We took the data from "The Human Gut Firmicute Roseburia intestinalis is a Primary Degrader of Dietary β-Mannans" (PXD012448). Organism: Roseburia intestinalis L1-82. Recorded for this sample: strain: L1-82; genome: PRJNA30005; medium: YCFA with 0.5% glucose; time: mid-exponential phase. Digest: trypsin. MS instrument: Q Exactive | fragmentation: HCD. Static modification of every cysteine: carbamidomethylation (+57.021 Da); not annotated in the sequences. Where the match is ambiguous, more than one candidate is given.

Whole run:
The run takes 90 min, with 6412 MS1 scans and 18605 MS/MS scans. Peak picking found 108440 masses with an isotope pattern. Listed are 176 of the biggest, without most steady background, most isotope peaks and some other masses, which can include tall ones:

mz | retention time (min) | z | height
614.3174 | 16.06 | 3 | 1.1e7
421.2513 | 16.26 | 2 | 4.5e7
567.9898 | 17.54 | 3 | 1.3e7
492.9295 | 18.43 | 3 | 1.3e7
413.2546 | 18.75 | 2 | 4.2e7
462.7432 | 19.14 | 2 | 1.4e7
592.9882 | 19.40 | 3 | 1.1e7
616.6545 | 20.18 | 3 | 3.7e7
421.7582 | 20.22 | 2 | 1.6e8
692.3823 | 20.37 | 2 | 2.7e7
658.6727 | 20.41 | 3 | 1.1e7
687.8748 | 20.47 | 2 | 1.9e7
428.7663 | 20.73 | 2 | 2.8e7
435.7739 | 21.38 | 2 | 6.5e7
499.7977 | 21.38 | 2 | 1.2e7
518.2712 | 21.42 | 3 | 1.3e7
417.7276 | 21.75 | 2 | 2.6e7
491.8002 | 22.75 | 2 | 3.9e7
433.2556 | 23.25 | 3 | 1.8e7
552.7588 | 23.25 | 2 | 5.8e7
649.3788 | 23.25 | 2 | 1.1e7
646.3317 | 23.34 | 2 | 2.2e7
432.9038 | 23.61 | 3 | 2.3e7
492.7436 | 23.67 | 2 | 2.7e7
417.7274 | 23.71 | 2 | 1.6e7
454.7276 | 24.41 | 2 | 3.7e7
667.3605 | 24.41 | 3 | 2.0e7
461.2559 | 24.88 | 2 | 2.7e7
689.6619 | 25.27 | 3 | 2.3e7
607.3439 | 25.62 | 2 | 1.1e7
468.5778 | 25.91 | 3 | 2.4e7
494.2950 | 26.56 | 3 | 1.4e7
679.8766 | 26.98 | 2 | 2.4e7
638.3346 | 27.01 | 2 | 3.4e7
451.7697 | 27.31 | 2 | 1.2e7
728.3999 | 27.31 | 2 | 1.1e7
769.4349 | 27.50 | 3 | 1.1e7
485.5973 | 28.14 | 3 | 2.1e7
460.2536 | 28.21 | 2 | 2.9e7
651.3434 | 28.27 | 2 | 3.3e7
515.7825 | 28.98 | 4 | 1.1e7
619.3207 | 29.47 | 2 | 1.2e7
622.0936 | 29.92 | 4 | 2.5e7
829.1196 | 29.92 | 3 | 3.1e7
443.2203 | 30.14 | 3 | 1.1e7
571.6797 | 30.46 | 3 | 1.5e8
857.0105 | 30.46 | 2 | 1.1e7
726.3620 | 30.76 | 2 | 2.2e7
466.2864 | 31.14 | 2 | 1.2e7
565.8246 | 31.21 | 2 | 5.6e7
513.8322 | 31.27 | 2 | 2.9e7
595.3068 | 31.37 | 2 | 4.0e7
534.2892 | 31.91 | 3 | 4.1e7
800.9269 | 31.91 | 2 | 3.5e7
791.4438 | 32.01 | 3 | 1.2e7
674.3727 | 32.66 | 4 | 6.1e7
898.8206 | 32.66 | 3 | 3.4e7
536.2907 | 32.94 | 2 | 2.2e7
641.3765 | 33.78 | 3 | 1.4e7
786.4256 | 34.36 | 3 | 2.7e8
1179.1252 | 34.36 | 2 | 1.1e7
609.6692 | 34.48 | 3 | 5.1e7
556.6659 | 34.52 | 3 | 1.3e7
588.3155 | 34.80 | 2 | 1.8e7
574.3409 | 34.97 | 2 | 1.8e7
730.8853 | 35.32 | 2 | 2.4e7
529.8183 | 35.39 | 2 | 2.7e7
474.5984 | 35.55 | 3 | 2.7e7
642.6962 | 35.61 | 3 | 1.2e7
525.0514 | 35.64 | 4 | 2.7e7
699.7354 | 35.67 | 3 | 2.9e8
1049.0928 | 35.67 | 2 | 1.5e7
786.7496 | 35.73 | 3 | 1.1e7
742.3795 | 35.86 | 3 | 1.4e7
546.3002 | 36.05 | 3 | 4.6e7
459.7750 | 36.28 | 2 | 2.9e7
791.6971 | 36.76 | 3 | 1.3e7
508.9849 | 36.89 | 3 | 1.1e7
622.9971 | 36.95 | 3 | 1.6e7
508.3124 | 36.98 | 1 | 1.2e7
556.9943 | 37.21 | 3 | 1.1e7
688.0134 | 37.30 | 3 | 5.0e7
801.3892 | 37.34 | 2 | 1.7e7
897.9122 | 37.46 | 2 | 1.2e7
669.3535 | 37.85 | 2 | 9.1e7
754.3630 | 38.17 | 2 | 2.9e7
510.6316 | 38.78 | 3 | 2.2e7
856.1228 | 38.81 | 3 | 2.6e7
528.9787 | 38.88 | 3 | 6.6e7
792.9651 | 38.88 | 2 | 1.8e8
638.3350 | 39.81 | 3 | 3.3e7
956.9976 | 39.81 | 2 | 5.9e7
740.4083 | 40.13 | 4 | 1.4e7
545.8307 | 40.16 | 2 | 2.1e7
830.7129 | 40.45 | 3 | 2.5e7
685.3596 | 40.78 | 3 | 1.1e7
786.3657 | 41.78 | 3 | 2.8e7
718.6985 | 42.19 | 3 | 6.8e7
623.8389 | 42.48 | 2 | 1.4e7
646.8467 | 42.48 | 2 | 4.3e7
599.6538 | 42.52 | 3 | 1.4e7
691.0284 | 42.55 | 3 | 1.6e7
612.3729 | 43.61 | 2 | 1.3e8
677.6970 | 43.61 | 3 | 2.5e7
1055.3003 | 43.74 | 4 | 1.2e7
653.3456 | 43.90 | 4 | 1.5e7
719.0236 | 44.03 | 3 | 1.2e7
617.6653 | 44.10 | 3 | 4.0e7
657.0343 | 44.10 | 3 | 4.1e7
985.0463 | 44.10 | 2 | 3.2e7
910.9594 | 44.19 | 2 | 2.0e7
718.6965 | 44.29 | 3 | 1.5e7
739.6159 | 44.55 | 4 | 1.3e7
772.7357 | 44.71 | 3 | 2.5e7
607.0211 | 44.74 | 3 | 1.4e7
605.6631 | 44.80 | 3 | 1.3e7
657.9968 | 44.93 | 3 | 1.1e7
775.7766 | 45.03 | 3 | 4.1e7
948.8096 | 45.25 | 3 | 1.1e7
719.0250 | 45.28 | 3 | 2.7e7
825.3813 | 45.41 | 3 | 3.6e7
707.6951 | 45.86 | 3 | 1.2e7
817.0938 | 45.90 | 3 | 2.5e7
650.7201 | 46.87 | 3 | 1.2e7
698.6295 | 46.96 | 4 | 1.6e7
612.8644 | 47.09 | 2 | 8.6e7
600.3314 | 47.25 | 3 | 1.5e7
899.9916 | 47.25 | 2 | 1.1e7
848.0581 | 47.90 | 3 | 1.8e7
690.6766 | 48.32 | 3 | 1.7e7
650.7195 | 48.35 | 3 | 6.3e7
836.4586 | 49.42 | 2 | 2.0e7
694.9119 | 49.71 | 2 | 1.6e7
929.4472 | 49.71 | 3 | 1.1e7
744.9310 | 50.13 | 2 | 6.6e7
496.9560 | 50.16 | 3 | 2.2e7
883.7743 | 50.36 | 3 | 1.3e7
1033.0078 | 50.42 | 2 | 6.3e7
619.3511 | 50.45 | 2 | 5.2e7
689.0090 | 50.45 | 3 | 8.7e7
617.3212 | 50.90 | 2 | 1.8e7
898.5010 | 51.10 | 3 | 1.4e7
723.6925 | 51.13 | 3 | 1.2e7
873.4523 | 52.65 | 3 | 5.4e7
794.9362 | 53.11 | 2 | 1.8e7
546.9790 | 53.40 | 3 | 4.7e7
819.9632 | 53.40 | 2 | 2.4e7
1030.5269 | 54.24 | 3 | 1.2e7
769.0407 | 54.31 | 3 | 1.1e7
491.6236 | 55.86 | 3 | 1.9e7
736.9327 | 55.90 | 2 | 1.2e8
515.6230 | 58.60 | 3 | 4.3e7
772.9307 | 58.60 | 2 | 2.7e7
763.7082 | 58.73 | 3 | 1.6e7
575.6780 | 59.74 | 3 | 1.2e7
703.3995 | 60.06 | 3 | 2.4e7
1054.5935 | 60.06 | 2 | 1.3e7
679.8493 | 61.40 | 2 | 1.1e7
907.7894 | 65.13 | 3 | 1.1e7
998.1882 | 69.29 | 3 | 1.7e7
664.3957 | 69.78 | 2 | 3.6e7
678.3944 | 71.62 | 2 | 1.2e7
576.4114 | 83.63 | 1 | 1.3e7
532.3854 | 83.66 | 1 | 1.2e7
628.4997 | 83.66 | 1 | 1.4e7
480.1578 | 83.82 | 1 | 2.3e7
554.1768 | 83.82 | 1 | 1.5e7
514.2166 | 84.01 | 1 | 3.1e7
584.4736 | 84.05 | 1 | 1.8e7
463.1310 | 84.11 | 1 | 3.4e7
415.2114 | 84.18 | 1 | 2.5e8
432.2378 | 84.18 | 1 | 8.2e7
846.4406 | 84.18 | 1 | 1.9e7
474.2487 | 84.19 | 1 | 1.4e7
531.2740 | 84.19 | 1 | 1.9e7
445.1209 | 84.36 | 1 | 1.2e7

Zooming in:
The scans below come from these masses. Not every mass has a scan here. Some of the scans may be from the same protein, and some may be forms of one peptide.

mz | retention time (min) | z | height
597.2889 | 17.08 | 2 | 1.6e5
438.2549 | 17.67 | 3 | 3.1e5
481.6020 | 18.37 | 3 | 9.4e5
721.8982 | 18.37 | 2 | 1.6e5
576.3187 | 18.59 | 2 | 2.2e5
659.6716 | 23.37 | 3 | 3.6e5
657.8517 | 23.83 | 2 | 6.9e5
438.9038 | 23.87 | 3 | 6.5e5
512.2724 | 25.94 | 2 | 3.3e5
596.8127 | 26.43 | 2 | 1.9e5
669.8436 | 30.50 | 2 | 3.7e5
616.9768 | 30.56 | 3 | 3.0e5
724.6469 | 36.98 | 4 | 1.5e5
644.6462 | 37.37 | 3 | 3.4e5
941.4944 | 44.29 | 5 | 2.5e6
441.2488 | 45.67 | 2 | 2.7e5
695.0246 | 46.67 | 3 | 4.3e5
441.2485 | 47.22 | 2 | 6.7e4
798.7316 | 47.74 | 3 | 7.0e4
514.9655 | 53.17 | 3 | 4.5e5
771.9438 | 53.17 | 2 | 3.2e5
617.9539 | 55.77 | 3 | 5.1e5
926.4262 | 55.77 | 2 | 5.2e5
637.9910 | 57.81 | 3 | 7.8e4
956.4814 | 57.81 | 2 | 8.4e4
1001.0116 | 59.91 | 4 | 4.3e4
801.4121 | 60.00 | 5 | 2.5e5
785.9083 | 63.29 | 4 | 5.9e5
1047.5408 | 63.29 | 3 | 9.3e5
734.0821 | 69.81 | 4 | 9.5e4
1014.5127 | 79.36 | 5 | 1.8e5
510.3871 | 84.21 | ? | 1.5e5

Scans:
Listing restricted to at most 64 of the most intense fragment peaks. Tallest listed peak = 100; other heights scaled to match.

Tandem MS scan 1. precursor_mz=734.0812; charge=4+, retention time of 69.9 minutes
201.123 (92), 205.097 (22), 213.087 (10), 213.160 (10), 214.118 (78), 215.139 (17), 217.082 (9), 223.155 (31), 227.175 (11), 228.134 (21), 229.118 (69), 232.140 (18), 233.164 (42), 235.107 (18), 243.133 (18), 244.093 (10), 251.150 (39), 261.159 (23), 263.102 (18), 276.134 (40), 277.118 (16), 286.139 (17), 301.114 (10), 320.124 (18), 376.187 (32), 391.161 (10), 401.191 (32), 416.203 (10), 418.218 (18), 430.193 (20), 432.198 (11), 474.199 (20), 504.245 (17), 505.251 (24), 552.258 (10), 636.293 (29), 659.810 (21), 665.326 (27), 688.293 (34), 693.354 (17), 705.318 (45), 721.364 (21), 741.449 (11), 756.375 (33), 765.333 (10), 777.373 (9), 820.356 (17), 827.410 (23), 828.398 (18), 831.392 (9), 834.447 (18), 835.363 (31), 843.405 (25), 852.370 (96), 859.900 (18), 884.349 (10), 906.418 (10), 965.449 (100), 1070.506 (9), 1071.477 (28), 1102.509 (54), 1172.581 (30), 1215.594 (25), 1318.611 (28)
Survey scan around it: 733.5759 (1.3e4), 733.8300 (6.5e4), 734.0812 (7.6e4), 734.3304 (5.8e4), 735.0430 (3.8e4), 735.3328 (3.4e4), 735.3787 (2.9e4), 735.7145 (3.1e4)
Proposed peptide: unidentified

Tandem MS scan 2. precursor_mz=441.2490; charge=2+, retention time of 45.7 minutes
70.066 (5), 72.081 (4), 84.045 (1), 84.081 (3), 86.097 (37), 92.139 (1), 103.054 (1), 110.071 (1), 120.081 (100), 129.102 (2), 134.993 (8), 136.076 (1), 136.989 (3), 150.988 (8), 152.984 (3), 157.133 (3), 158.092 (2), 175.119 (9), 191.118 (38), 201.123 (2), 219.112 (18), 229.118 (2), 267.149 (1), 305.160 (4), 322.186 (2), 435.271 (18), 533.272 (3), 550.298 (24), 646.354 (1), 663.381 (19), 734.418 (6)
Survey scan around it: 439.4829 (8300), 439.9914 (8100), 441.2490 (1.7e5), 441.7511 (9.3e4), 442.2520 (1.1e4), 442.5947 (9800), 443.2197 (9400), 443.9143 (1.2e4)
Proposed peptide: unknown

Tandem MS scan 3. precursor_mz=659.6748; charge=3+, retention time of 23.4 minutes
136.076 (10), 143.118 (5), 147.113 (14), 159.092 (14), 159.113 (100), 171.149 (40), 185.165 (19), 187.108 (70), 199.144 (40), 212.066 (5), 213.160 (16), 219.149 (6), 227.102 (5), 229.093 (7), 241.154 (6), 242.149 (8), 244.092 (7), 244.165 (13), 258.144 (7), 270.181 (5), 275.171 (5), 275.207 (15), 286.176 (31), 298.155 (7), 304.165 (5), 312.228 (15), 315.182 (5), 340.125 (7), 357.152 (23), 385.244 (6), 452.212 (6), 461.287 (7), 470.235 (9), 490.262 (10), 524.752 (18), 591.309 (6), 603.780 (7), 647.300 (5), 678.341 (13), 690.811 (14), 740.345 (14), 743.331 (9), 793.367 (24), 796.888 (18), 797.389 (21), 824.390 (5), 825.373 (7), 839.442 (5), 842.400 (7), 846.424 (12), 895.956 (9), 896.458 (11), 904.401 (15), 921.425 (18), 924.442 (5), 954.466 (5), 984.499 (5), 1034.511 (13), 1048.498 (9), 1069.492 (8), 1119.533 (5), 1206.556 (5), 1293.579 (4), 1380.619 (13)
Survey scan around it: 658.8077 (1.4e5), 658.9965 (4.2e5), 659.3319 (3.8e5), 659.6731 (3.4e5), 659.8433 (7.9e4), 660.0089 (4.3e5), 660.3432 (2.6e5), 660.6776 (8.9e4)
Proposed peptide: SVVVLVSSHDDNTYWKK (prob. 99%)
Source protein: Peptidase C39-like domain-containing protein (RIL182_01041, C7G6M4)
Matched peaks: y1 147.113, y2 275.207, y3 461.287, y6 839.442, y7 954.466, y8 1069.492, y9 1206.556, y9 2+ 603.780, y10 1293.579, y10 2+ 647.300, y11 1380.619, y11 2+ 690.811, y12 2+ 740.345, y13 2+ 796.888, y14 2+ 846.424, y15 2+ 895.956, b2 187.108, b3 286.176, b4 385.244, y4-NH3 2+ 304.165, a2 159.113, internal VV-CO 171.149, internal VL-CO 185.165, internal VV 199.144, internal VL 213.160, internal VVL 312.228, internal WK 315.182, internal SHD 340.125, imm Y 136.076, imm W 159.092, y13 2+ isotope 797.389, y15 2+ isotope 896.458

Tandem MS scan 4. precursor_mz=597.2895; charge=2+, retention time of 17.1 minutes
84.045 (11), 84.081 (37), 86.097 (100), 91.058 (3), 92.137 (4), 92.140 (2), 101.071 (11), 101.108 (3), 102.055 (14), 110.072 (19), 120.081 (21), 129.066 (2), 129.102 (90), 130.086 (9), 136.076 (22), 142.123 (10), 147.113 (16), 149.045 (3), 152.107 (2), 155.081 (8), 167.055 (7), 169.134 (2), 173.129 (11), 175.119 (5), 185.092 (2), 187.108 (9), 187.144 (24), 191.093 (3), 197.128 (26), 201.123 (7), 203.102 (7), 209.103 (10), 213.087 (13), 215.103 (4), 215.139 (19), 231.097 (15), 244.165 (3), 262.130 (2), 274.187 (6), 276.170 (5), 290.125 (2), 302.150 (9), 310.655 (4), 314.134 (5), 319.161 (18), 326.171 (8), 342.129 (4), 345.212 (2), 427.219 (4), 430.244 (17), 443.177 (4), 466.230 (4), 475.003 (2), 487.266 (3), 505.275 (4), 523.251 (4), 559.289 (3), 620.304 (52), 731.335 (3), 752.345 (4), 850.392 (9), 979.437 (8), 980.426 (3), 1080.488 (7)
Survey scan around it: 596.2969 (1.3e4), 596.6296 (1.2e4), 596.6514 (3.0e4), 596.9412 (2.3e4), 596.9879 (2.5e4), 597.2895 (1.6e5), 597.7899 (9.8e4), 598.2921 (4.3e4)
Proposed peptide: unknown

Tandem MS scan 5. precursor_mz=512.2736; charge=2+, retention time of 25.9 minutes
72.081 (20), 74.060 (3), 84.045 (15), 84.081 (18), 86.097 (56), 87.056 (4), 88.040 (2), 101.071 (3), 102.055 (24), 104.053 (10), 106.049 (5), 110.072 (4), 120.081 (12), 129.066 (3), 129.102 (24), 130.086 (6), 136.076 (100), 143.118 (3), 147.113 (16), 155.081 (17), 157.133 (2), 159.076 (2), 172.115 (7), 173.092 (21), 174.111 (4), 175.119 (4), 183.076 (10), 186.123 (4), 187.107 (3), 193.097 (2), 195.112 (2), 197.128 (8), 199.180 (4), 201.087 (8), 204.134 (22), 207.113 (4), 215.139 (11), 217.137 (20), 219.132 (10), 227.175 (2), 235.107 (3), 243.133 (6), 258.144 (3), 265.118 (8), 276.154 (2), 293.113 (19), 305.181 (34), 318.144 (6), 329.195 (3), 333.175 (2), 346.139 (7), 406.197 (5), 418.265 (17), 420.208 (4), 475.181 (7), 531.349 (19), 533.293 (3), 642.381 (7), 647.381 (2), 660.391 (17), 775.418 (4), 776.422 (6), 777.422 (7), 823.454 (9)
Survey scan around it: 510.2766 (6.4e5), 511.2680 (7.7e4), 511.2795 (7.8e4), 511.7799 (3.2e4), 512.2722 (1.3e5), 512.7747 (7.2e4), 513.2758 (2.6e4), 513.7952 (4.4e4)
Proposed peptide: EAYELLTGK (prob. 99%)
Source protein: Phosphoribosylaminoimidazole-succinocarboxamide synthase (purC, C7GDM8)
Matched peaks: y1 147.113, y2 204.134, y3 305.181, y4 418.265, y5 531.349, y6 660.391, y7 823.454, b2 201.087, y1-H2O 129.102, y1-NH3 130.086, y2-H2O 186.123, y2-NH3 187.107, y6-H2O 642.381, b2-H2O 183.076, b3-H2O 346.139, b4-H2O 475.181, a1 102.055, a2 173.092, internal TG 159.076, internal LT-H2O 197.128, internal LL-CO 199.180, internal AY-CO 207.113, internal LT 215.139, internal LL 227.175, internal AY 235.107, internal EL 243.133, internal YE-CO 265.118, internal YE 293.113, internal YEL 406.197, imm T 74.060, imm E-H2O 84.045, imm K-NH3 84.081, imm L/I 86.097, imm Y 136.076

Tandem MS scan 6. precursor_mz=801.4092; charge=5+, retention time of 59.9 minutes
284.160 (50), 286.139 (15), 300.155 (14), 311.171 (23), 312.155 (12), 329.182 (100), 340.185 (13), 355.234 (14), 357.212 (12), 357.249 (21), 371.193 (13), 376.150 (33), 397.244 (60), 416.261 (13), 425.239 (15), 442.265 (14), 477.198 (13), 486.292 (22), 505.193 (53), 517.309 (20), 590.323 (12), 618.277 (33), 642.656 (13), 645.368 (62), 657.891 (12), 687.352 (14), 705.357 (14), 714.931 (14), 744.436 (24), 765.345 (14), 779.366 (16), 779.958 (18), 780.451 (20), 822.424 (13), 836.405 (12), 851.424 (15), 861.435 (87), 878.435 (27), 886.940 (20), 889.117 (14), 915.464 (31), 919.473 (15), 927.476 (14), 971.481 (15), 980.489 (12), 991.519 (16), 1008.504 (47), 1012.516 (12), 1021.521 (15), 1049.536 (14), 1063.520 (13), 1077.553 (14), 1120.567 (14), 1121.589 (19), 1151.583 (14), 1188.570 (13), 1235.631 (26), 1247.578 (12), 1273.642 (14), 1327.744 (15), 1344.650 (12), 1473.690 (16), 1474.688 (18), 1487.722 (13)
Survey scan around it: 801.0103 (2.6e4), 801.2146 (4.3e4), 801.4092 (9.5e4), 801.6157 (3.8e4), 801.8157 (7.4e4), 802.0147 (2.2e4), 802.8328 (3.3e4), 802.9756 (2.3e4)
Proposed peptide: TNLLQLEEHFYQLADVKEPNVFHNLFPYDEIPK picked at isotope +2 (prob. 35%) or TNLLQLEEHFYQ[Deamidated]LADVKEPNVFHNLFPYDEIPK picked at isotope +1 (prob. 25%) or TNLLQ[Deamidated]LEEHFYQLADVKEPNVFHNLFPYDEIPK picked at isotope +1 (prob. 20%) or TNLLQLEEHFYQLADVKEPN[Deamidated]VFHNLFPYDEIPK picked at isotope +1 (prob. 5%)
Deamidation and a 13C precursor both add about 1 Da.
Source protein: Citrate (Re)-synthase (RIL182_01986, A0AAQ2UCP3)
Matched peaks, taking the likeliest candidate: y3 357.249, y4 486.292, y7 861.435, y8 1008.504, y9 1121.589, y10 1235.631, y15 2+ 915.464, b3 329.182, b4 442.265, y16-NH3 2+ 971.481, b3-H2O 311.171, b3-NH3 312.155, b4-NH3 425.239, b18-H2O 2+ 1077.553, internal ADV 286.139, internal LAD 300.155, internal EIP 340.185, internal LLQ 355.234, internal VKE 357.212, internal QLE 371.193, internal PYD 376.150, internal PYDE 505.193, internal PYDEI 618.277

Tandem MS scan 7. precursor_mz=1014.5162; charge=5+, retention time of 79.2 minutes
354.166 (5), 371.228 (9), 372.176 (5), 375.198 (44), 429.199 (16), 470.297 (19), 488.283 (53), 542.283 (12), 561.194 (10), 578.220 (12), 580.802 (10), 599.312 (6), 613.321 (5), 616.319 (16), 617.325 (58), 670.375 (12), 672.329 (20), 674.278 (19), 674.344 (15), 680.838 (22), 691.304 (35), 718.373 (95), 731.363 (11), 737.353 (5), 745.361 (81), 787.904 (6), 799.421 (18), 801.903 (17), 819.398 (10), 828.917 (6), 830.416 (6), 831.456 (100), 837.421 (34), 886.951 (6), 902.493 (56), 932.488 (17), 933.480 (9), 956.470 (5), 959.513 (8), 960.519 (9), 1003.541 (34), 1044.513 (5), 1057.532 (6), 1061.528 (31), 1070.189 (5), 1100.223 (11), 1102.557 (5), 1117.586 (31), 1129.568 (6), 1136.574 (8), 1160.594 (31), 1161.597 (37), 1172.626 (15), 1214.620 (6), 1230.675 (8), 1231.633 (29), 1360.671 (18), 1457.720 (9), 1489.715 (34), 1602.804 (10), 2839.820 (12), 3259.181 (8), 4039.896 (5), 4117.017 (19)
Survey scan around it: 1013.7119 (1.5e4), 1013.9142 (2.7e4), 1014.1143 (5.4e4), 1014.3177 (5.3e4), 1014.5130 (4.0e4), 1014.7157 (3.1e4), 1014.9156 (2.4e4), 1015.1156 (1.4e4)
Proposed peptide: no confident match

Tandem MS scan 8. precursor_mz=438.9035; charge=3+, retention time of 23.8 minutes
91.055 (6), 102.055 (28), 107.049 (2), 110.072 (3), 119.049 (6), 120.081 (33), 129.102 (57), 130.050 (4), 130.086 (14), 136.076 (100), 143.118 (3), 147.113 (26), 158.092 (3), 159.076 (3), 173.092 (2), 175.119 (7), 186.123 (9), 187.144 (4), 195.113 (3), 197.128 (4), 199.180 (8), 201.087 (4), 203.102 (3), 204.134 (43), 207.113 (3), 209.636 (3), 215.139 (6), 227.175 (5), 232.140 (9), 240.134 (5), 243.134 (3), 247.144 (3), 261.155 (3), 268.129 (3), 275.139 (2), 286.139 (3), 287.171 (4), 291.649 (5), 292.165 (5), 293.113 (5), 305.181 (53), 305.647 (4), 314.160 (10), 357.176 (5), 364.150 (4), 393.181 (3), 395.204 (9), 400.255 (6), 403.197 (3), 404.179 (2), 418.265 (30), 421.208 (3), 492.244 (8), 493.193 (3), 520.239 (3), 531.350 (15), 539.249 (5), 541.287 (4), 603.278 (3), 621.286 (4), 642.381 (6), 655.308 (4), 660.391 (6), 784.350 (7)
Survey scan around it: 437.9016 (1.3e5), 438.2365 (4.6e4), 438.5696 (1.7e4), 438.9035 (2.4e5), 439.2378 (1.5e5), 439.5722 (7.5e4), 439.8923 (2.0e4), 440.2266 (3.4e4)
Compared with scan 5, the neutral mass is about 291.16 Da heavier. The peaks in common include scan 5's y1, y2, y3, y4, y5 and y6. Moved by the same mass: scan 5's b2 to 492.244 (b4 here).
Proposed peptide: YKEAYELLTGK (prob. 99%)
Source protein: Phosphoribosylaminoimidazole-succinocarboxamide synthase (purC, C7GDM8)
Matched peaks: y1 147.113, y2 204.134, y3 305.181, y4 418.265, y4 2+ 209.636, y5 531.350, y6 660.391, b2 292.165, b3 421.208, b4 492.244, b5 655.308, b6 784.350, y1-H2O 129.102, y1-NH3 130.086, y2-H2O 186.123, y3-H2O 287.171, y4-H2O 400.255, y6-H2O 642.381, b2-NH3 275.139, b3-H2O 403.197, b3-NH3 404.179, internal TG 159.076, internal EA-CO 173.092, internal LT-CO 187.144, internal LT-H2O 197.128, internal LL-CO 199.180, internal EA 201.087, internal LT 215.139, internal LL 227.175, internal EL 243.134, internal YE 293.113, internal EAY 364.150, internal EAYE 493.193, imm E 102.055, imm Y 136.076

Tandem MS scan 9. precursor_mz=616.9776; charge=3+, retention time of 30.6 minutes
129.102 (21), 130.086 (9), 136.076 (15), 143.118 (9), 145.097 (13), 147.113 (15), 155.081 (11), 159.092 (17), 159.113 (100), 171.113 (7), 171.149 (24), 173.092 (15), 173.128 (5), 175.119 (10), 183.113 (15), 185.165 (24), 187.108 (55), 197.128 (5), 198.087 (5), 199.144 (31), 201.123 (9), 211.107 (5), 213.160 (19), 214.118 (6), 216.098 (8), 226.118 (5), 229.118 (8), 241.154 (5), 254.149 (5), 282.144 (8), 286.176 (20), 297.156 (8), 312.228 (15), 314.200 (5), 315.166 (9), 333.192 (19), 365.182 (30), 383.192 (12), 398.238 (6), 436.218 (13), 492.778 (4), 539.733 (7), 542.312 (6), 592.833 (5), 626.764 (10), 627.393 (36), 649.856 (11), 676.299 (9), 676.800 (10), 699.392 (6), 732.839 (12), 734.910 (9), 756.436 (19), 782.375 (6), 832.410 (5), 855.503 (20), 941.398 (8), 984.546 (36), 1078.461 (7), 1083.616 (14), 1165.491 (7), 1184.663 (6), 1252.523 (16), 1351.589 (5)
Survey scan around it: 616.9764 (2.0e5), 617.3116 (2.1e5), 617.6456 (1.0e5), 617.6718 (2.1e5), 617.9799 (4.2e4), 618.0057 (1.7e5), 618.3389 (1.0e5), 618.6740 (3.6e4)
Relative to scan 3, the neutral mass is about 128.09 Da lighter. Shared peaks include that scan's b2, b3 and y1. Moved by the same mass, divided by the ion's charge: scan 3's y3 to 333.192 (y2 here), y8 to 941.398 (y7 here), y9 to 1078.461 (y8 here), y9 2+ to 539.733 (y8 2+ here), y10 to 1165.491 (y9 here).
Proposed peptide: SVVVLVSSHDDNTYWK (prob. 99%)
Source protein: Peptidase C39-like domain-containing protein (RIL182_01041, C7G6M4)
Matched peaks: y1 147.113, y2 333.192, y7 941.398, y8 1078.461, y8 2+ 539.733, y9 1165.491, y10 1252.523, y10 2+ 626.764, y11 1351.589, y11 2+ 676.299, y12 2+ 732.839, y13 2+ 782.375, b2 187.108, b3 286.176, y1-H2O 129.102, y1-NH3 130.086, a2 159.113, internal VVL 312.228, imm Y 136.076, imm W 159.092, y11 2+ isotope 676.800

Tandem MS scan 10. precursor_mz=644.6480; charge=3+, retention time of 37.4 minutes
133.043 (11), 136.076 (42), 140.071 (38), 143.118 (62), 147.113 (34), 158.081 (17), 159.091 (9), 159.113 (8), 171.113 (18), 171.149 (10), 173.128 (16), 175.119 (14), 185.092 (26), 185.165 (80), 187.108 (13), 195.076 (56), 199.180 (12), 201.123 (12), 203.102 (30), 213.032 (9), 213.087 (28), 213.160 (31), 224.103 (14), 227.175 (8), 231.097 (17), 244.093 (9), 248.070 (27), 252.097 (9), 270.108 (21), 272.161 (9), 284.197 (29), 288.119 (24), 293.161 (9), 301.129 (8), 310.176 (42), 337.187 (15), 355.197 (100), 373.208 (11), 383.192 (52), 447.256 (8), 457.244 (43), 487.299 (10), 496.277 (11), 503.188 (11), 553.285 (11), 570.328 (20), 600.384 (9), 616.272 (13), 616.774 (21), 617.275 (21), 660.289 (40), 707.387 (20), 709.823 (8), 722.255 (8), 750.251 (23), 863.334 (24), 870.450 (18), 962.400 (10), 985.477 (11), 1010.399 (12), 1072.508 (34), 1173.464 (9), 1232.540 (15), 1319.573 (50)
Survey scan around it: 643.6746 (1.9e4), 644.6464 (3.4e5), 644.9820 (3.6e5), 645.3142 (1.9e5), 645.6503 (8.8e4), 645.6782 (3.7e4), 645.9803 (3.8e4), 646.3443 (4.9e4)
Proposed peptide: ETGILVSCSDYHIFYK (prob. 99%)
Source protein: Citrate (Re)-synthase (RIL182_01986, A0AAQ2UCP3)
Matched peaks: y1 147.113, y2 310.176, y3 457.244, y4 570.328, y5 707.387, y6 870.450, y7 985.477, y8 1072.508, y9 1232.540, y9 2+ 616.774, y10 1319.573, y10 2+ 660.289, y11 2+ 709.823, b2 231.097, b3 288.119, b2-H2O 213.087, b3-H2O 270.108, b4-H2O 383.192, b5-H2O 496.277, a2 203.102, internal GI-CO 143.118, internal VS-CO 159.113, internal GI 171.113, internal LV-CO 185.165, internal VS 187.108, internal IL-CO 199.180, internal LV 213.160, internal IL 227.175, internal SC 248.070, internal TGI 272.161, internal GIL 284.197, internal YH 301.129, internal SDYH 503.188, imm C(cam) 133.043, imm Y 136.076, y9 2+ isotope 617.275

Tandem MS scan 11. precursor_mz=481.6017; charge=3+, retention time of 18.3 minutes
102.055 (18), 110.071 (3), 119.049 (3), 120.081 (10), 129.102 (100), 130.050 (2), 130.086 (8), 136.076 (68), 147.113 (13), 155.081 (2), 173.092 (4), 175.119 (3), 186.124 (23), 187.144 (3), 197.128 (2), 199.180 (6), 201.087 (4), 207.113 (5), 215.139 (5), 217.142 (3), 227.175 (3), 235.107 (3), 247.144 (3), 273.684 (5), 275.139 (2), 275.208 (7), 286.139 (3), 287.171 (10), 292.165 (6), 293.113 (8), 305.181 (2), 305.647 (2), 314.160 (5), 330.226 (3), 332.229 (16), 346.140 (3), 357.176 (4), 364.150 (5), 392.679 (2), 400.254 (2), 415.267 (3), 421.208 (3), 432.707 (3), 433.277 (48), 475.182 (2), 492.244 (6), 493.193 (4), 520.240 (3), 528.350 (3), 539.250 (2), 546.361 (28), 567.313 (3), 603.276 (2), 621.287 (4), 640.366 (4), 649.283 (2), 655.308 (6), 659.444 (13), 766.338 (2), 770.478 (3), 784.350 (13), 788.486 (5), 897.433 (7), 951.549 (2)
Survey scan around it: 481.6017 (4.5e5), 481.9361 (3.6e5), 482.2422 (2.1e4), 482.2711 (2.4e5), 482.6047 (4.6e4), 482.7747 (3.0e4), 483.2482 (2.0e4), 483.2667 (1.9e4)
Relative to scan 8, the neutral mass is about 128.09 Da heavier. The peaks in common include scan 8's b2, b3, b4, b5, b6 and y1. Moved by the same mass, divided by the ion's charge: that scan's y2 to 332.229 (y3 here), y3 to 433.277 (y4 here), y4 to 546.361 (y5 here), y4 2+ to 273.684 (y5 2+ here), y5 to 659.444 (y6 here).
Proposed peptide: YKEAYELLTGKK (prob. 99%)
Source protein: Phosphoribosylaminoimidazole-succinocarboxamide synthase (purC, C7GDM8)
Matched peaks: y1 147.113, y2 275.208, y3 332.229, y4 433.277, y4 2+ 217.142, y5 546.361, y5 2+ 273.684, y6 659.444, y6 2+ 330.226, y7 788.486, y8 951.549, y11 2+ 640.366, b2 292.165, b3 421.208, b4 492.244, b5 655.308, b6 784.350, b6 2+ 392.679, b7 897.433, y1-H2O 129.102, y1-NH3 130.086, y4-H2O 415.267, y5-H2O 528.350, y7-H2O 770.478, y10-H2O 2+ 567.313, b2-NH3 275.139, b6-H2O 766.338, internal EA-CO 173.092, internal GK 186.124, internal LT-CO 187.144, internal LT-H2O 197.128, internal LL-CO 199.180, internal EA 201.087, internal AY-CO 207.113, internal LT 215.139, internal LL 227.175, internal AY 235.107, internal TGK 287.171, internal YE 293.113, internal EAY-H2O 346.140, internal EAY 364.150, internal LTGK 400.254, internal EAYE 493.193, imm E 102.055, imm Y 136.076

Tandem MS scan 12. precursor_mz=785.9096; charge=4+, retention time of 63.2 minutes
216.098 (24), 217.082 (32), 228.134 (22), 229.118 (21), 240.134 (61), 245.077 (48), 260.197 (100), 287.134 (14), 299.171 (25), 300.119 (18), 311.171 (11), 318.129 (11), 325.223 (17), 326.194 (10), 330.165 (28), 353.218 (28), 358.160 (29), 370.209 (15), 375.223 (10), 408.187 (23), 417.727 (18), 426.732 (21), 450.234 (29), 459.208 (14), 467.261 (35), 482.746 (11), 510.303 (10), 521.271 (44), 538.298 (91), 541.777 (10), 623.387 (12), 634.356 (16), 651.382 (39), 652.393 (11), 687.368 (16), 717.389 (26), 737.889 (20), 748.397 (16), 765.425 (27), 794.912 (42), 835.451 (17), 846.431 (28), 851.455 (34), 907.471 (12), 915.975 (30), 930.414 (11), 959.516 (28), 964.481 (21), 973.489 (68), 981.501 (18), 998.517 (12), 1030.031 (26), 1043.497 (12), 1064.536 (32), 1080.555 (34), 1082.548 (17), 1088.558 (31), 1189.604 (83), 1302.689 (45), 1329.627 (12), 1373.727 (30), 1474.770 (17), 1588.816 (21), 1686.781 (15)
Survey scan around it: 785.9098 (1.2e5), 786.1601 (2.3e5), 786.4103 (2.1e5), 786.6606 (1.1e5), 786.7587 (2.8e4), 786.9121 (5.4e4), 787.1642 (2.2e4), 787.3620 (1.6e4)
Proposed peptide: PAALNALNSETLDELNTALTEIEARDDIK (prob. 90%)
Matched peaks: y2 260.197, y3 375.223, y6 717.389, y7 846.431, y8 959.516, y9 1088.558, y10 1189.604, y11 1302.689, y12 1373.727, y12 2+ 687.368, y13 1474.770, y13 2+ 737.889, y14 1588.816, y14 2+ 794.912, y15 2+ 851.455, y16 2+ 915.975, y17 2+ 973.489, y18 2+ 1030.031, y19 2+ 1080.555, b3 240.134, b4 353.218, b5 467.261, b6 538.298, b7 651.382, b8 765.425, b10 981.501, b11 1082.548, y16-NH3 2+ 907.471, b5-NH3 450.234, b6-NH3 521.271, b7-NH3 634.356, b8-NH3 748.397, b10-NH3 964.481, b11-H2O 1064.536, a4 325.223, a6 510.303, a7 623.387, internal NT 216.098, internal SE 217.082, internal LN 228.134, internal LD 229.118, internal DE 245.077, internal NTA 287.134, internal ALN 299.171, internal SET-H2O 300.119, internal SET 318.129, internal TLD 330.165, internal LDE 358.160, internal AALN 370.209, internal ETLD 459.208

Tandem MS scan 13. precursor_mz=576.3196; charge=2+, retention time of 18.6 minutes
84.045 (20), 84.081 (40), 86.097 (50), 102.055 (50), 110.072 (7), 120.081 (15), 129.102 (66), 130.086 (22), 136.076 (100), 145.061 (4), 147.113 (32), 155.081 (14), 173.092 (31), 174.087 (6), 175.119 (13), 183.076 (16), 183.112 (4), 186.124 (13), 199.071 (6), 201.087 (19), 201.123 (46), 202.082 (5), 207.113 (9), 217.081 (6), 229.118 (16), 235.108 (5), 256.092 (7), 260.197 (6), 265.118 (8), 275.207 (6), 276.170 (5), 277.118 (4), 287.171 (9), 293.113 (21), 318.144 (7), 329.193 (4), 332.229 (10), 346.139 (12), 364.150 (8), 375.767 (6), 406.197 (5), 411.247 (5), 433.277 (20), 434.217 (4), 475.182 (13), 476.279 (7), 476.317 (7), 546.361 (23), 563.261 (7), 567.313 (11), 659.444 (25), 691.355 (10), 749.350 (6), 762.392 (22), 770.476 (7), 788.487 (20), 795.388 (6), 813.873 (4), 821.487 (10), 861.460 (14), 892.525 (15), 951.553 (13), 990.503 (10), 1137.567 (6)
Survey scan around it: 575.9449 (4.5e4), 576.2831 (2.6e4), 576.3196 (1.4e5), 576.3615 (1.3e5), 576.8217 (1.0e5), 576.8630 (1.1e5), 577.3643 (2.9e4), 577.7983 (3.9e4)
Against scan 5, the neutral mass is about 128.09 Da heavier. The peaks in common include that scan's b2 and y1. Shifted by that mass: scan 5's y2 to 332.229 (y3 here), y3 to 433.277 (y4 here), y4 to 546.361 (y5 here), y5 to 659.444 (y6 here), y6 to 788.487 (y7 here).
Proposed peptide: EAYELLTGKK (prob. 99%)
Source protein: Phosphoribosylaminoimidazole-succinocarboxamide synthase (purC, C7GDM8)
Matched peaks: y1 147.113, y2 275.207, y3 332.229, y4 433.277, y5 546.361, y6 659.444, y7 788.487, y8 951.553, y8 2+ 476.279, b2 201.087, b3 364.150, y1-H2O 129.102, y1-NH3 130.086, y7-H2O 770.476, b2-H2O 183.076, b3-H2O 346.139, b4-H2O 475.182, a1 102.055, a2 173.092, prec-H2O 2+ 567.313, internal GK 186.124, internal AY-CO 207.113, internal AY 235.108, internal YE-CO 265.118, internal TGK 287.171, internal YE 293.113, internal YEL 406.197, imm E-H2O 84.045, imm K-NH3 84.081, imm L/I 86.097, imm Y 136.076
Looks chimeric with: VEGSESFEVAKECVR, 3+, precursor 575.94. Ions: y1 175.119, b2 229.118, y3 434.217, y4 563.261, y5 691.355, y6 762.392, y7 861.460, y8 990.503, y9 1137.567

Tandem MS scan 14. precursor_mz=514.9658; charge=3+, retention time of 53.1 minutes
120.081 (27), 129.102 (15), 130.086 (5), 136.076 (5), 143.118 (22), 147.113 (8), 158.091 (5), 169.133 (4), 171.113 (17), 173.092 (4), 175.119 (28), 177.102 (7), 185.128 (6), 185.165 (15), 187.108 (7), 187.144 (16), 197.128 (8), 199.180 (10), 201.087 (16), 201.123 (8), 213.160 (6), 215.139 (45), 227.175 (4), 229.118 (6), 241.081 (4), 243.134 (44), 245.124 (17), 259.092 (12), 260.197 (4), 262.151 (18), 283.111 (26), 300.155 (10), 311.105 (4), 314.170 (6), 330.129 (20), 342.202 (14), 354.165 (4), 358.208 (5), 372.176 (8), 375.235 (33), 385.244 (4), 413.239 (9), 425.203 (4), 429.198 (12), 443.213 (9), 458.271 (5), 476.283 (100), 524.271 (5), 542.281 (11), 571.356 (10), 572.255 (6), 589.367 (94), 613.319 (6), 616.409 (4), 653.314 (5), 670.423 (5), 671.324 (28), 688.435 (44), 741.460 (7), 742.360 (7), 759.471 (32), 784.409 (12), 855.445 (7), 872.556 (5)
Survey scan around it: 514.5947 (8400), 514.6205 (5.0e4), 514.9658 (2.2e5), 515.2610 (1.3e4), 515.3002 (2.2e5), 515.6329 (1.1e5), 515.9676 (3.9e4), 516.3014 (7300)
Proposed peptide: LEVAEEIAVLTISR (prob. 90%)
Source protein: short-chain-enoyl-CoA hydratase (crt, C7G753)
Matched peaks: y1 175.119, y2 262.151, y3 375.235, y4 476.283, y5 589.367, y6 688.435, y7 759.471, y8 872.556, b2 243.134, b3 342.202, b4 413.239, b5 542.281, b6 671.324, b7 784.409, b8 855.445, y1-NH3 158.091, y2-NH3 245.124, y3-NH3 358.208, y4-H2O 458.271, y5-H2O 571.356, y6-H2O 670.423, y7-H2O 741.460, b5-H2O 524.271, b6-H2O 653.314, a2 215.139, a4 385.244, internal VA-CO 143.118, internal VA 171.113, internal AE-CO 173.092, internal IA 185.128, internal VL-CO 185.165, internal AE 201.087, internal IS 201.123, internal VL 213.160, internal EV 229.118, internal EE-H2O 241.081, internal EE 259.092, internal EVA 300.155, internal EIA 314.170, internal AEE 330.129, internal EEI-H2O 354.165, internal EEI 372.176, internal EVAE 429.198, internal AEEI 443.213

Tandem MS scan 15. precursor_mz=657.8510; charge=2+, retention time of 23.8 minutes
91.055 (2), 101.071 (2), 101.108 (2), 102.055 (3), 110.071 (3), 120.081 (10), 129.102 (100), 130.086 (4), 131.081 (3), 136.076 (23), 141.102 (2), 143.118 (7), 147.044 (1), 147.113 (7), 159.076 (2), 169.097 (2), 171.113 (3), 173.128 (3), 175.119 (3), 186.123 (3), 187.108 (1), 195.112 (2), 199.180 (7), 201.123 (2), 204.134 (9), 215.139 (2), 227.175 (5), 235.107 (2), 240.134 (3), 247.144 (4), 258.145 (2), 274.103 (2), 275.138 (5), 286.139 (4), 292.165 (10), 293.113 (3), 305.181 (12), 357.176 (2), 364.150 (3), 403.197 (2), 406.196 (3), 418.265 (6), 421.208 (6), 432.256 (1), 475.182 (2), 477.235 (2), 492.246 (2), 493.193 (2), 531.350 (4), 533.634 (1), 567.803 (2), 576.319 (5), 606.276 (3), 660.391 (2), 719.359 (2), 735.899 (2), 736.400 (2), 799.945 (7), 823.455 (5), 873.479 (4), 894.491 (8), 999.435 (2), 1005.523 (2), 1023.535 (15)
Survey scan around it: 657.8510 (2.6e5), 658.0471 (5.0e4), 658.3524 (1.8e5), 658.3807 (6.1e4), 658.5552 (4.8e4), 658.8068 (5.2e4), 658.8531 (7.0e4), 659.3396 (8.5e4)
Same neutral mass as scan 8, in a different charge state and at about the same time. Shared peaks include that scan's b3, b4, y1, y2, y3, y4, y5 and y6.
Proposed peptide: YKEAYELLTGK (prob. 99%)
Source protein: Phosphoribosylaminoimidazole-succinocarboxamide synthase (purC, C7GDM8)
Matched peaks: y1 147.113, y2 204.134, y3 305.181, y4 418.265, y5 531.350, y6 660.391, y7 823.455, y8 894.491, y9 1023.535, y10 2+ 576.319, b2 292.165, b3 421.208, b4 492.246, y1-H2O 129.102, y1-NH3 130.086, y2-H2O 186.123, y2-NH3 187.108, y9-H2O 1005.523, y10-NH3 2+ 567.803, b2-NH3 275.138, b3-H2O 403.197, internal EAY 364.150, internal YEL 406.196, internal AYEL 477.235, internal EAYE 493.193, imm K 101.108, imm E 102.055, imm Y 136.076

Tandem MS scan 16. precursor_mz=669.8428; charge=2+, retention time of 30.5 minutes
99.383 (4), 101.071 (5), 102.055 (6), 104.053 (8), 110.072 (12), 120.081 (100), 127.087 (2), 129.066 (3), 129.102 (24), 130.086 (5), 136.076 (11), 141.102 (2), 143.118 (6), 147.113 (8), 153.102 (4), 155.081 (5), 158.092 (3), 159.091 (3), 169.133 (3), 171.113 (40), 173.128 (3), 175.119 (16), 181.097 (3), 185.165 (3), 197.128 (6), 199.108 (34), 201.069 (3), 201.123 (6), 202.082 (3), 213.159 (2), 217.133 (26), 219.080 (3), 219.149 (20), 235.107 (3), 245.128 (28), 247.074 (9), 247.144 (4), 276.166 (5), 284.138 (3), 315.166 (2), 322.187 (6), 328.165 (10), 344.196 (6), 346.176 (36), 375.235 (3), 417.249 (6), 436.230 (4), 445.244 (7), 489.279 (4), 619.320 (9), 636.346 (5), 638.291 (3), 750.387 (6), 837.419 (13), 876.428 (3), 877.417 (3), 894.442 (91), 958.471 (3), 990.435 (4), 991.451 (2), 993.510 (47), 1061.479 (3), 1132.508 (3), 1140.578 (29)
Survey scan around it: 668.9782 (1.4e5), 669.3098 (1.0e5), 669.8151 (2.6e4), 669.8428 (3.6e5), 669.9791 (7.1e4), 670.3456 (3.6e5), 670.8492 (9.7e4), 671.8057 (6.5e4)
Proposed peptide: TPFVGSNFNVTR (prob. 99%)
Source protein: Citrate (Re)-synthase (RIL182_01986, A0AAQ2UCP3)
Matched peaks: y1 175.119, y2 276.166, y3 375.235, y4 489.279, y5 636.346, y6 750.387, y7 837.419, y8 894.442, y9 993.510, y10 1140.578, y11 2+ 619.320, b2 199.108, b3 346.176, b4 445.244, y1-NH3 158.092, y8-H2O 876.428, y8-NH3 877.417, b2-H2O 181.097, b3-H2O 328.165, a2 171.113, a4 417.249, internal VT-CO 173.128, internal VT 201.123, internal SN 202.082, internal PF-CO 217.133, internal FV-CO 219.149, internal PF 245.128, internal FV 247.144, internal NVT 315.166, internal PFV 344.196, imm F 120.081
Looks chimeric with: MDLSNLQAAAGSAHSDNFR, 3+, precursor 668.98. Ions: b2 247.074, y2 322.187, y3 436.230, y5 638.291, y9 990.435, y10 1061.479, y11 1132.508

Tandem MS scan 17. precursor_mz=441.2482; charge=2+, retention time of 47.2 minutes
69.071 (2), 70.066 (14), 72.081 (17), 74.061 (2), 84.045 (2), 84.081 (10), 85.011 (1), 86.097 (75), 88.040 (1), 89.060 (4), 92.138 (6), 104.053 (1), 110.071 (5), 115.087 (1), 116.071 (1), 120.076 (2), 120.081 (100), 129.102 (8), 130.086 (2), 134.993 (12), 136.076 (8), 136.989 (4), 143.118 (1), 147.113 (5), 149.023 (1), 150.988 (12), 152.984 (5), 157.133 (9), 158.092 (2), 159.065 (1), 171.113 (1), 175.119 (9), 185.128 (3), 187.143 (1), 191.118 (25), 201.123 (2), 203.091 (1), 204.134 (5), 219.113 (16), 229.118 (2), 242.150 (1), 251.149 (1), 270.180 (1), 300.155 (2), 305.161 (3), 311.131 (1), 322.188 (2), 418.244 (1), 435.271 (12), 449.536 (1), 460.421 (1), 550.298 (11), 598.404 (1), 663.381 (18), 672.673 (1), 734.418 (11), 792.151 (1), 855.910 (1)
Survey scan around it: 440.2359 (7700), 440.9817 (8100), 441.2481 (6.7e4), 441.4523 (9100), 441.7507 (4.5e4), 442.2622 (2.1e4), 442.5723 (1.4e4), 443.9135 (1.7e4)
Proposed peptide: unknown

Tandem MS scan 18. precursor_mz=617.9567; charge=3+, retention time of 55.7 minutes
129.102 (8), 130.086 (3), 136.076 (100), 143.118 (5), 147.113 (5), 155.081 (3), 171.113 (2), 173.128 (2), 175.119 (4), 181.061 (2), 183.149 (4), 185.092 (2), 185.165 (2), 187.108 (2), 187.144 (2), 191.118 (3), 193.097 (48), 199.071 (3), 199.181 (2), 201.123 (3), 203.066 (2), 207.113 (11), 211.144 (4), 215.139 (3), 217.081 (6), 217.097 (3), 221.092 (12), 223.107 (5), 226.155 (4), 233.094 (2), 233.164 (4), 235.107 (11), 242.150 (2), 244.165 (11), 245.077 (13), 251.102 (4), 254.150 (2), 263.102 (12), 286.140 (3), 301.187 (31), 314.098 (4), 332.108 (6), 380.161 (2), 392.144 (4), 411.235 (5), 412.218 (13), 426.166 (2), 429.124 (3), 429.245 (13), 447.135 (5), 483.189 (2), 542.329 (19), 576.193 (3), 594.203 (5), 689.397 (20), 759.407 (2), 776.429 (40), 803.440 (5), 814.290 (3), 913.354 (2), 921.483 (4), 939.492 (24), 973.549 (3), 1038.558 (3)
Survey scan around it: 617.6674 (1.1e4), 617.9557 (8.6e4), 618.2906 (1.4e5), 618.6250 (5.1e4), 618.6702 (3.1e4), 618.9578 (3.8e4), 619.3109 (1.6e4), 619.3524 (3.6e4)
Proposed peptide: GYFDESDVYSFLQGPK (prob. 99%)
Source protein: Peptidase C39-like domain-containing protein (RIL182_01041, C7G6M4)
Matched peaks: y1 147.113, y2 244.165, y3 301.187, y4 429.245, y5 542.329, y6 689.397, y7 776.429, y8 939.492, y9 1038.558, b2 221.092, b4 483.189, b7 814.290, b8 913.354, y1-H2O 129.102, y1-NH3 130.086, y2-H2O 226.155, y4-H2O 411.235, y4-NH3 412.218, y7-NH3 759.407, y8-H2O 921.483, a2 193.097, internal GP 155.081, internal ES-H2O 199.071, internal SD 203.066, internal SF-CO 207.113, internal ES 217.081, internal SF-H2O 217.097, internal YS-CO 223.107, internal SF 235.107, internal LQ 242.150, internal DE 245.077, internal YS 251.102, internal FD 263.102, internal DES-H2O 314.098, internal DES 332.108, internal FDE 392.144, internal YFD 426.166, internal DESD 447.135, imm Y 136.076

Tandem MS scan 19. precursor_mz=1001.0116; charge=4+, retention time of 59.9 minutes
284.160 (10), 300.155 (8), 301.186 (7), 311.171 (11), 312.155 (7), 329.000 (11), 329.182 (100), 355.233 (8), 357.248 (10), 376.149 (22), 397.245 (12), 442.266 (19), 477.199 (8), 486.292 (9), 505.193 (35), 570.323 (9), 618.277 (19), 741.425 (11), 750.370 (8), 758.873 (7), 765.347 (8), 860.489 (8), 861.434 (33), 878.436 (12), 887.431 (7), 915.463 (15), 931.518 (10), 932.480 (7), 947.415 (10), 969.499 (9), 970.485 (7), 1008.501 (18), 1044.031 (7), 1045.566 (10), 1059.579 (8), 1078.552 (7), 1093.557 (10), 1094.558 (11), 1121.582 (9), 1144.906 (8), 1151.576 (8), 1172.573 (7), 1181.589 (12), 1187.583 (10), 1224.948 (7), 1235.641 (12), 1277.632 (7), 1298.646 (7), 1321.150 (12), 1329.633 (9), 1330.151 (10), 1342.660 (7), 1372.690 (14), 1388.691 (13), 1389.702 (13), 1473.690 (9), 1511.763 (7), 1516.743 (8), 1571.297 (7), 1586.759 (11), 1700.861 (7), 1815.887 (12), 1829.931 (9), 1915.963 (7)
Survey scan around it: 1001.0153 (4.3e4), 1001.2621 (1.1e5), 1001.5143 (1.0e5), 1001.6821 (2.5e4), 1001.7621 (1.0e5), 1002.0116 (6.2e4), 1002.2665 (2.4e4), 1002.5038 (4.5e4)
Proposed peptide: TNLLQLEEHFYQLADVKEPNVFHNLFPYDEIPK (prob. 99%)
Source protein: Citrate (Re)-synthase (RIL182_01986, A0AAQ2UCP3)
Matched peaks: y3 357.248, y4 486.292, y7 861.434, y8 1008.501, y9 1121.582, y11 1372.690, y15 1829.931, y15 2+ 915.463, y17 2+ 1044.031, y18 2+ 1093.557, y30 3+ 1224.948, b3 329.182, b4 442.266, b5 570.323, b9 1078.552, b11 1388.691, b12 1516.743, b12 2+ 758.873, b14 1700.861, b15 1815.887, b29 3+ 1172.573, y22-NH3 2+ 1298.646, y26-NH3 2+ 1586.759, b3-H2O 311.171, b3-NH3 312.155, a3 301.186, internal LAD 300.155, internal LLQ 355.233, internal PYD 376.149, internal PYDE 505.193, internal PYDEI 618.277, b11 isotope 1389.702

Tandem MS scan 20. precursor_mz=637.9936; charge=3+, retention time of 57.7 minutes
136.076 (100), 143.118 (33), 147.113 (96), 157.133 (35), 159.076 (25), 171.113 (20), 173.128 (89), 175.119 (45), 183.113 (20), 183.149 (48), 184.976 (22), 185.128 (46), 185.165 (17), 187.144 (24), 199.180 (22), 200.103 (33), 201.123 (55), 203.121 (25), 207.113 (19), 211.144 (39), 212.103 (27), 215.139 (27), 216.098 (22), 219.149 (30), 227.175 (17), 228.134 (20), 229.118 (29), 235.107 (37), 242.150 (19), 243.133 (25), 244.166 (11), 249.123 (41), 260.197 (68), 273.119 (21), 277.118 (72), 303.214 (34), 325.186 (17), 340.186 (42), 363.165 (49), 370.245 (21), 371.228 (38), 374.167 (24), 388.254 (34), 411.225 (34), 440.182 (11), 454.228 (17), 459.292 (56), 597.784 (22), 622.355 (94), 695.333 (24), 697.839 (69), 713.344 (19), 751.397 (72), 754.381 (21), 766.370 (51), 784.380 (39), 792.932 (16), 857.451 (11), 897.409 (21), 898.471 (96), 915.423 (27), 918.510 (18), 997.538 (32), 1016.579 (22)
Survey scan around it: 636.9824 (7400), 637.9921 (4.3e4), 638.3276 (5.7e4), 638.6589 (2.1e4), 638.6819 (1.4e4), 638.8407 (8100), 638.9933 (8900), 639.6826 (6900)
Proposed peptide: TGNTPLEAMVFEYAQLK (prob. 99%)
Source protein: Citrate (Re)-synthase (RIL182_01986, A0AAQ2UCP3)
Matched peaks: y1 147.113, y2 260.197, y3 388.254, y4 459.292, y5 622.355, y6 751.397, y7 898.471, y8 997.538, b2 159.076, b3 273.119, b4 374.167, b7 713.344, b8 784.380, b9 915.423, y3-H2O 370.245, y3-NH3 371.228, b7-H2O 695.333, b8-H2O 766.370, b9-H2O 897.409, internal PL-CO 183.149, internal AQ 200.103, internal YA-CO 207.113, internal PL 211.144, internal LE-CO 215.139, internal NT 216.098, internal YA 235.107, internal QL 242.150, internal LE 243.133, internal FE-CO 249.123, internal FE 277.118, internal PLE 340.186, internal YAQ 363.165, internal PLEA 411.225, internal FEY 440.182, imm Y 136.076

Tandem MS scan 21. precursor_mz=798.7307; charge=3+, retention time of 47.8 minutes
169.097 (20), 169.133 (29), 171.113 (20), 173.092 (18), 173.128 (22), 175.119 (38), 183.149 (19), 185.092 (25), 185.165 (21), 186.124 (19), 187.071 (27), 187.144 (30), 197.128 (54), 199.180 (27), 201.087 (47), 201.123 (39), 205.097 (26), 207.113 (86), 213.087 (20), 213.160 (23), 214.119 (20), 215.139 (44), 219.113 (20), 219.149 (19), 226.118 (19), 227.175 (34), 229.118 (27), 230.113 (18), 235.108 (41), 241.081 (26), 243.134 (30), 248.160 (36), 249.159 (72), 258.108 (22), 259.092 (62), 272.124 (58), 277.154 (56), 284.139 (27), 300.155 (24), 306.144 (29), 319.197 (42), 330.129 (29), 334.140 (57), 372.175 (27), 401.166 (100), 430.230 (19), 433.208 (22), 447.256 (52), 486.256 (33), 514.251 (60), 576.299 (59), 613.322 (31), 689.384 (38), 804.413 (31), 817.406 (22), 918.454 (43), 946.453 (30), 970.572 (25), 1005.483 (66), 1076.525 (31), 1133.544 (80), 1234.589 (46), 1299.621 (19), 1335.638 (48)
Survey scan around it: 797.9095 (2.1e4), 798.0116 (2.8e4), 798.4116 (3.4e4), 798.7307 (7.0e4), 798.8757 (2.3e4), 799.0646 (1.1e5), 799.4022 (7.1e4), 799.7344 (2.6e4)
Proposed peptide: AAEEIVFGEITTGASNDIEQATK (prob. 99%)
Source protein: ATP-dependent zinc metalloprotease FtsH (ftsH_3, A0A173VNR4)
Matched peaks: y2 248.160, y3 319.197, y4 447.256, y5 576.299, y6 689.384, y7 804.413, y8 918.454, y9 1005.483, y10 1076.525, y11 1133.544, y12 1234.589, y13 1335.638, b3 272.124, b4 401.166, b5 514.251, b6 613.322, b8 817.406, b9 946.453, y4-NH3 430.230, a5 486.256, internal TGA 230.113, internal GEI 300.155, internal AEE 330.129, internal FGE 334.140, internal EEI 372.175, internal VFGE 433.208

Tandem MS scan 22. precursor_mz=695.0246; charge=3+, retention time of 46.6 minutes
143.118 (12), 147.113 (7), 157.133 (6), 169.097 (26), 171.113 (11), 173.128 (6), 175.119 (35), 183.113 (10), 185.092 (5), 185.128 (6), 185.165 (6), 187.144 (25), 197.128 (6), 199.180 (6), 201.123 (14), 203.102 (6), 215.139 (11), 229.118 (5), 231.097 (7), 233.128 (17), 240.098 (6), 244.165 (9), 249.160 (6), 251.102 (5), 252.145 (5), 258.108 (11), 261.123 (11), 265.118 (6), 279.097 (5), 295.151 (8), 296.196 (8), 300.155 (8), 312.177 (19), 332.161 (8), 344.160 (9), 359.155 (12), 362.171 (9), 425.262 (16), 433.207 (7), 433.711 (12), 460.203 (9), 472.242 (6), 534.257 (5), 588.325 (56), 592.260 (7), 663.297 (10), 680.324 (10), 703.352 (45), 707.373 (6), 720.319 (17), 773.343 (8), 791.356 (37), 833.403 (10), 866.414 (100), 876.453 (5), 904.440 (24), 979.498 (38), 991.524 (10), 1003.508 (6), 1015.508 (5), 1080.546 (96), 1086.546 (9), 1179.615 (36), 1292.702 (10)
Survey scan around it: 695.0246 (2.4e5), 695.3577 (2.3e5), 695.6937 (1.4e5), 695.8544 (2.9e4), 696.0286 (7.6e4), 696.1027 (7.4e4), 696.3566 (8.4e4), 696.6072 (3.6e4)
Proposed peptide: APYTTEQIVTIYDYLHR (prob. 98%)
Source protein: Citrate (Re)-synthase (RIL182_01986, A0AAQ2UCP3)
Matched peaks: y1 175.119, y2 312.177, y3 425.262, y4 588.325, y5 703.352, y6 866.414, y6 2+ 433.711, y7 979.498, y8 1080.546, y9 1179.615, y10 1292.702, y14 2+ 876.453, b2 169.097, b3 332.161, b4 433.207, b5 534.257, b6 663.297, b7 791.356, b8 904.440, b9 1003.508, y2-NH3 295.151, b7-H2O 773.343, b10-H2O 1086.546, internal VT-CO 173.128, internal VT-H2O 183.113, internal TT-H2O 185.092, internal TI-CO 187.144, internal TI-H2O 197.128, internal VT 201.123, internal TT 203.102, internal TI 215.139, internal TE 231.097, internal PY-CO 233.128, internal EQ-H2O 240.098, internal YD-CO 251.102, internal EQ 258.108, internal PY 261.123, internal YT 265.118, internal YD 279.097, internal PYT-H2O 344.160, internal TEQ 359.155, internal PYT 362.171, internal TTEQ 460.203, internal TEQI 472.242, internal PYTTE 592.260, internal PYTTEQ 720.319

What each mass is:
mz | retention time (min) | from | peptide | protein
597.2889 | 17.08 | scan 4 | not assigned | -
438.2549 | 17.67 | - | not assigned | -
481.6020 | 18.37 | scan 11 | YKEAYELLTGKK | purC
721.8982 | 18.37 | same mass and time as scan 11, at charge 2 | YKEAYELLTGKK | purC
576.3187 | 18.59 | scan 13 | EAYELLTGKK | purC
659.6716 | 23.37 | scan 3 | SVVVLVSSHDDNTYWKK | Peptidase C39-like domain-containing protein (C7G6M4)
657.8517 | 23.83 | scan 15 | YKEAYELLTGK | purC
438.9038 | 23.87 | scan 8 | YKEAYELLTGK | purC
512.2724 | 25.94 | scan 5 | EAYELLTGK | purC
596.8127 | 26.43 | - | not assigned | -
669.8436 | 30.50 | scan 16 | TPFVGSNFNVTR | Citrate (Re)-synthase (A0AAQ2UCP3)
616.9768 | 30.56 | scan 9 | SVVVLVSSHDDNTYWK | Peptidase C39-like domain-containing protein (C7G6M4)
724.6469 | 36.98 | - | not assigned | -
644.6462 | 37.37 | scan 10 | ETGILVSCSDYHIFYK | Citrate (Re)-synthase (A0AAQ2UCP3)
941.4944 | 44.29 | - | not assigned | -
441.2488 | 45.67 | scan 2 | not assigned | -
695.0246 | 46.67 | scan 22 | APYTTEQIVTIYDYLHR | Citrate (Re)-synthase (A0AAQ2UCP3)
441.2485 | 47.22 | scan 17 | not assigned | -
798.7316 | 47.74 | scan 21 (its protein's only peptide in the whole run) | AAEEIVFGEITTGASNDIEQATK | ATP-dependent zinc metalloprotease FtsH (A0A173VNR4) (rests on one peptide)
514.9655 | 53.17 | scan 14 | LEVAEEIAVLTISR | crt
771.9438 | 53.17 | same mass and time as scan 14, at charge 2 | LEVAEEIAVLTISR | crt
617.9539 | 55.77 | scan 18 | GYFDESDVYSFLQGPK | Peptidase C39-like domain-containing protein (C7G6M4)
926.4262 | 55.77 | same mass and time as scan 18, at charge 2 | GYFDESDVYSFLQGPK | Peptidase C39-like domain-containing protein (C7G6M4)
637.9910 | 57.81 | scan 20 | TGNTPLEAMVFEYAQLK | Citrate (Re)-synthase (A0AAQ2UCP3)
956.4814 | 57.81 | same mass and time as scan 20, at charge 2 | TGNTPLEAMVFEYAQLK | Citrate (Re)-synthase (A0AAQ2UCP3)
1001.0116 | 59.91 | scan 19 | TNLLQLEEHFYQLADVKEPNVFHNLFPYDEIPK | Citrate (Re)-synthase (A0AAQ2UCP3)
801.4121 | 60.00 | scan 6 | TNLLQLEEHFYQLADVKEPNVFHNLFPYDEIPK picked at isotope +2 (uncertain) | Citrate (Re)-synthase (A0AAQ2UCP3)
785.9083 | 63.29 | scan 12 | PAALNALNSETLDELNTALTEIEARDDIK | -
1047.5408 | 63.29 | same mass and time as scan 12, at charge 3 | PAALNALNSETLDELNTALTEIEARDDIK | -
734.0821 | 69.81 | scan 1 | not assigned | -
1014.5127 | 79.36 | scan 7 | not assigned | -
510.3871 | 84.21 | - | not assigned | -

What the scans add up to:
- Scans 3, 9 and 18: 3 peptides of Peptidase C39-like domain-containing protein (RIL182_01041, C7G6M4). These scans cover residues 89-104 and 209-225 of its 300 residues.
- Scans 5, 8, 11, 13 and 15: 4 peptides of Phosphoribosylaminoimidazole-succinocarboxamide synthase (purC, C7GDM8). These scans cover residues 291-302 of its 304 residues.
- Scans 6, 10, 16, 19, 20 and 22: 5 peptides of Citrate (Re)-synthase (RIL182_01986, A0AAQ2UCP3). These scans cover residues 10-42, 73-89, 147-162, 300-316 and 346-357 of its 462 residues.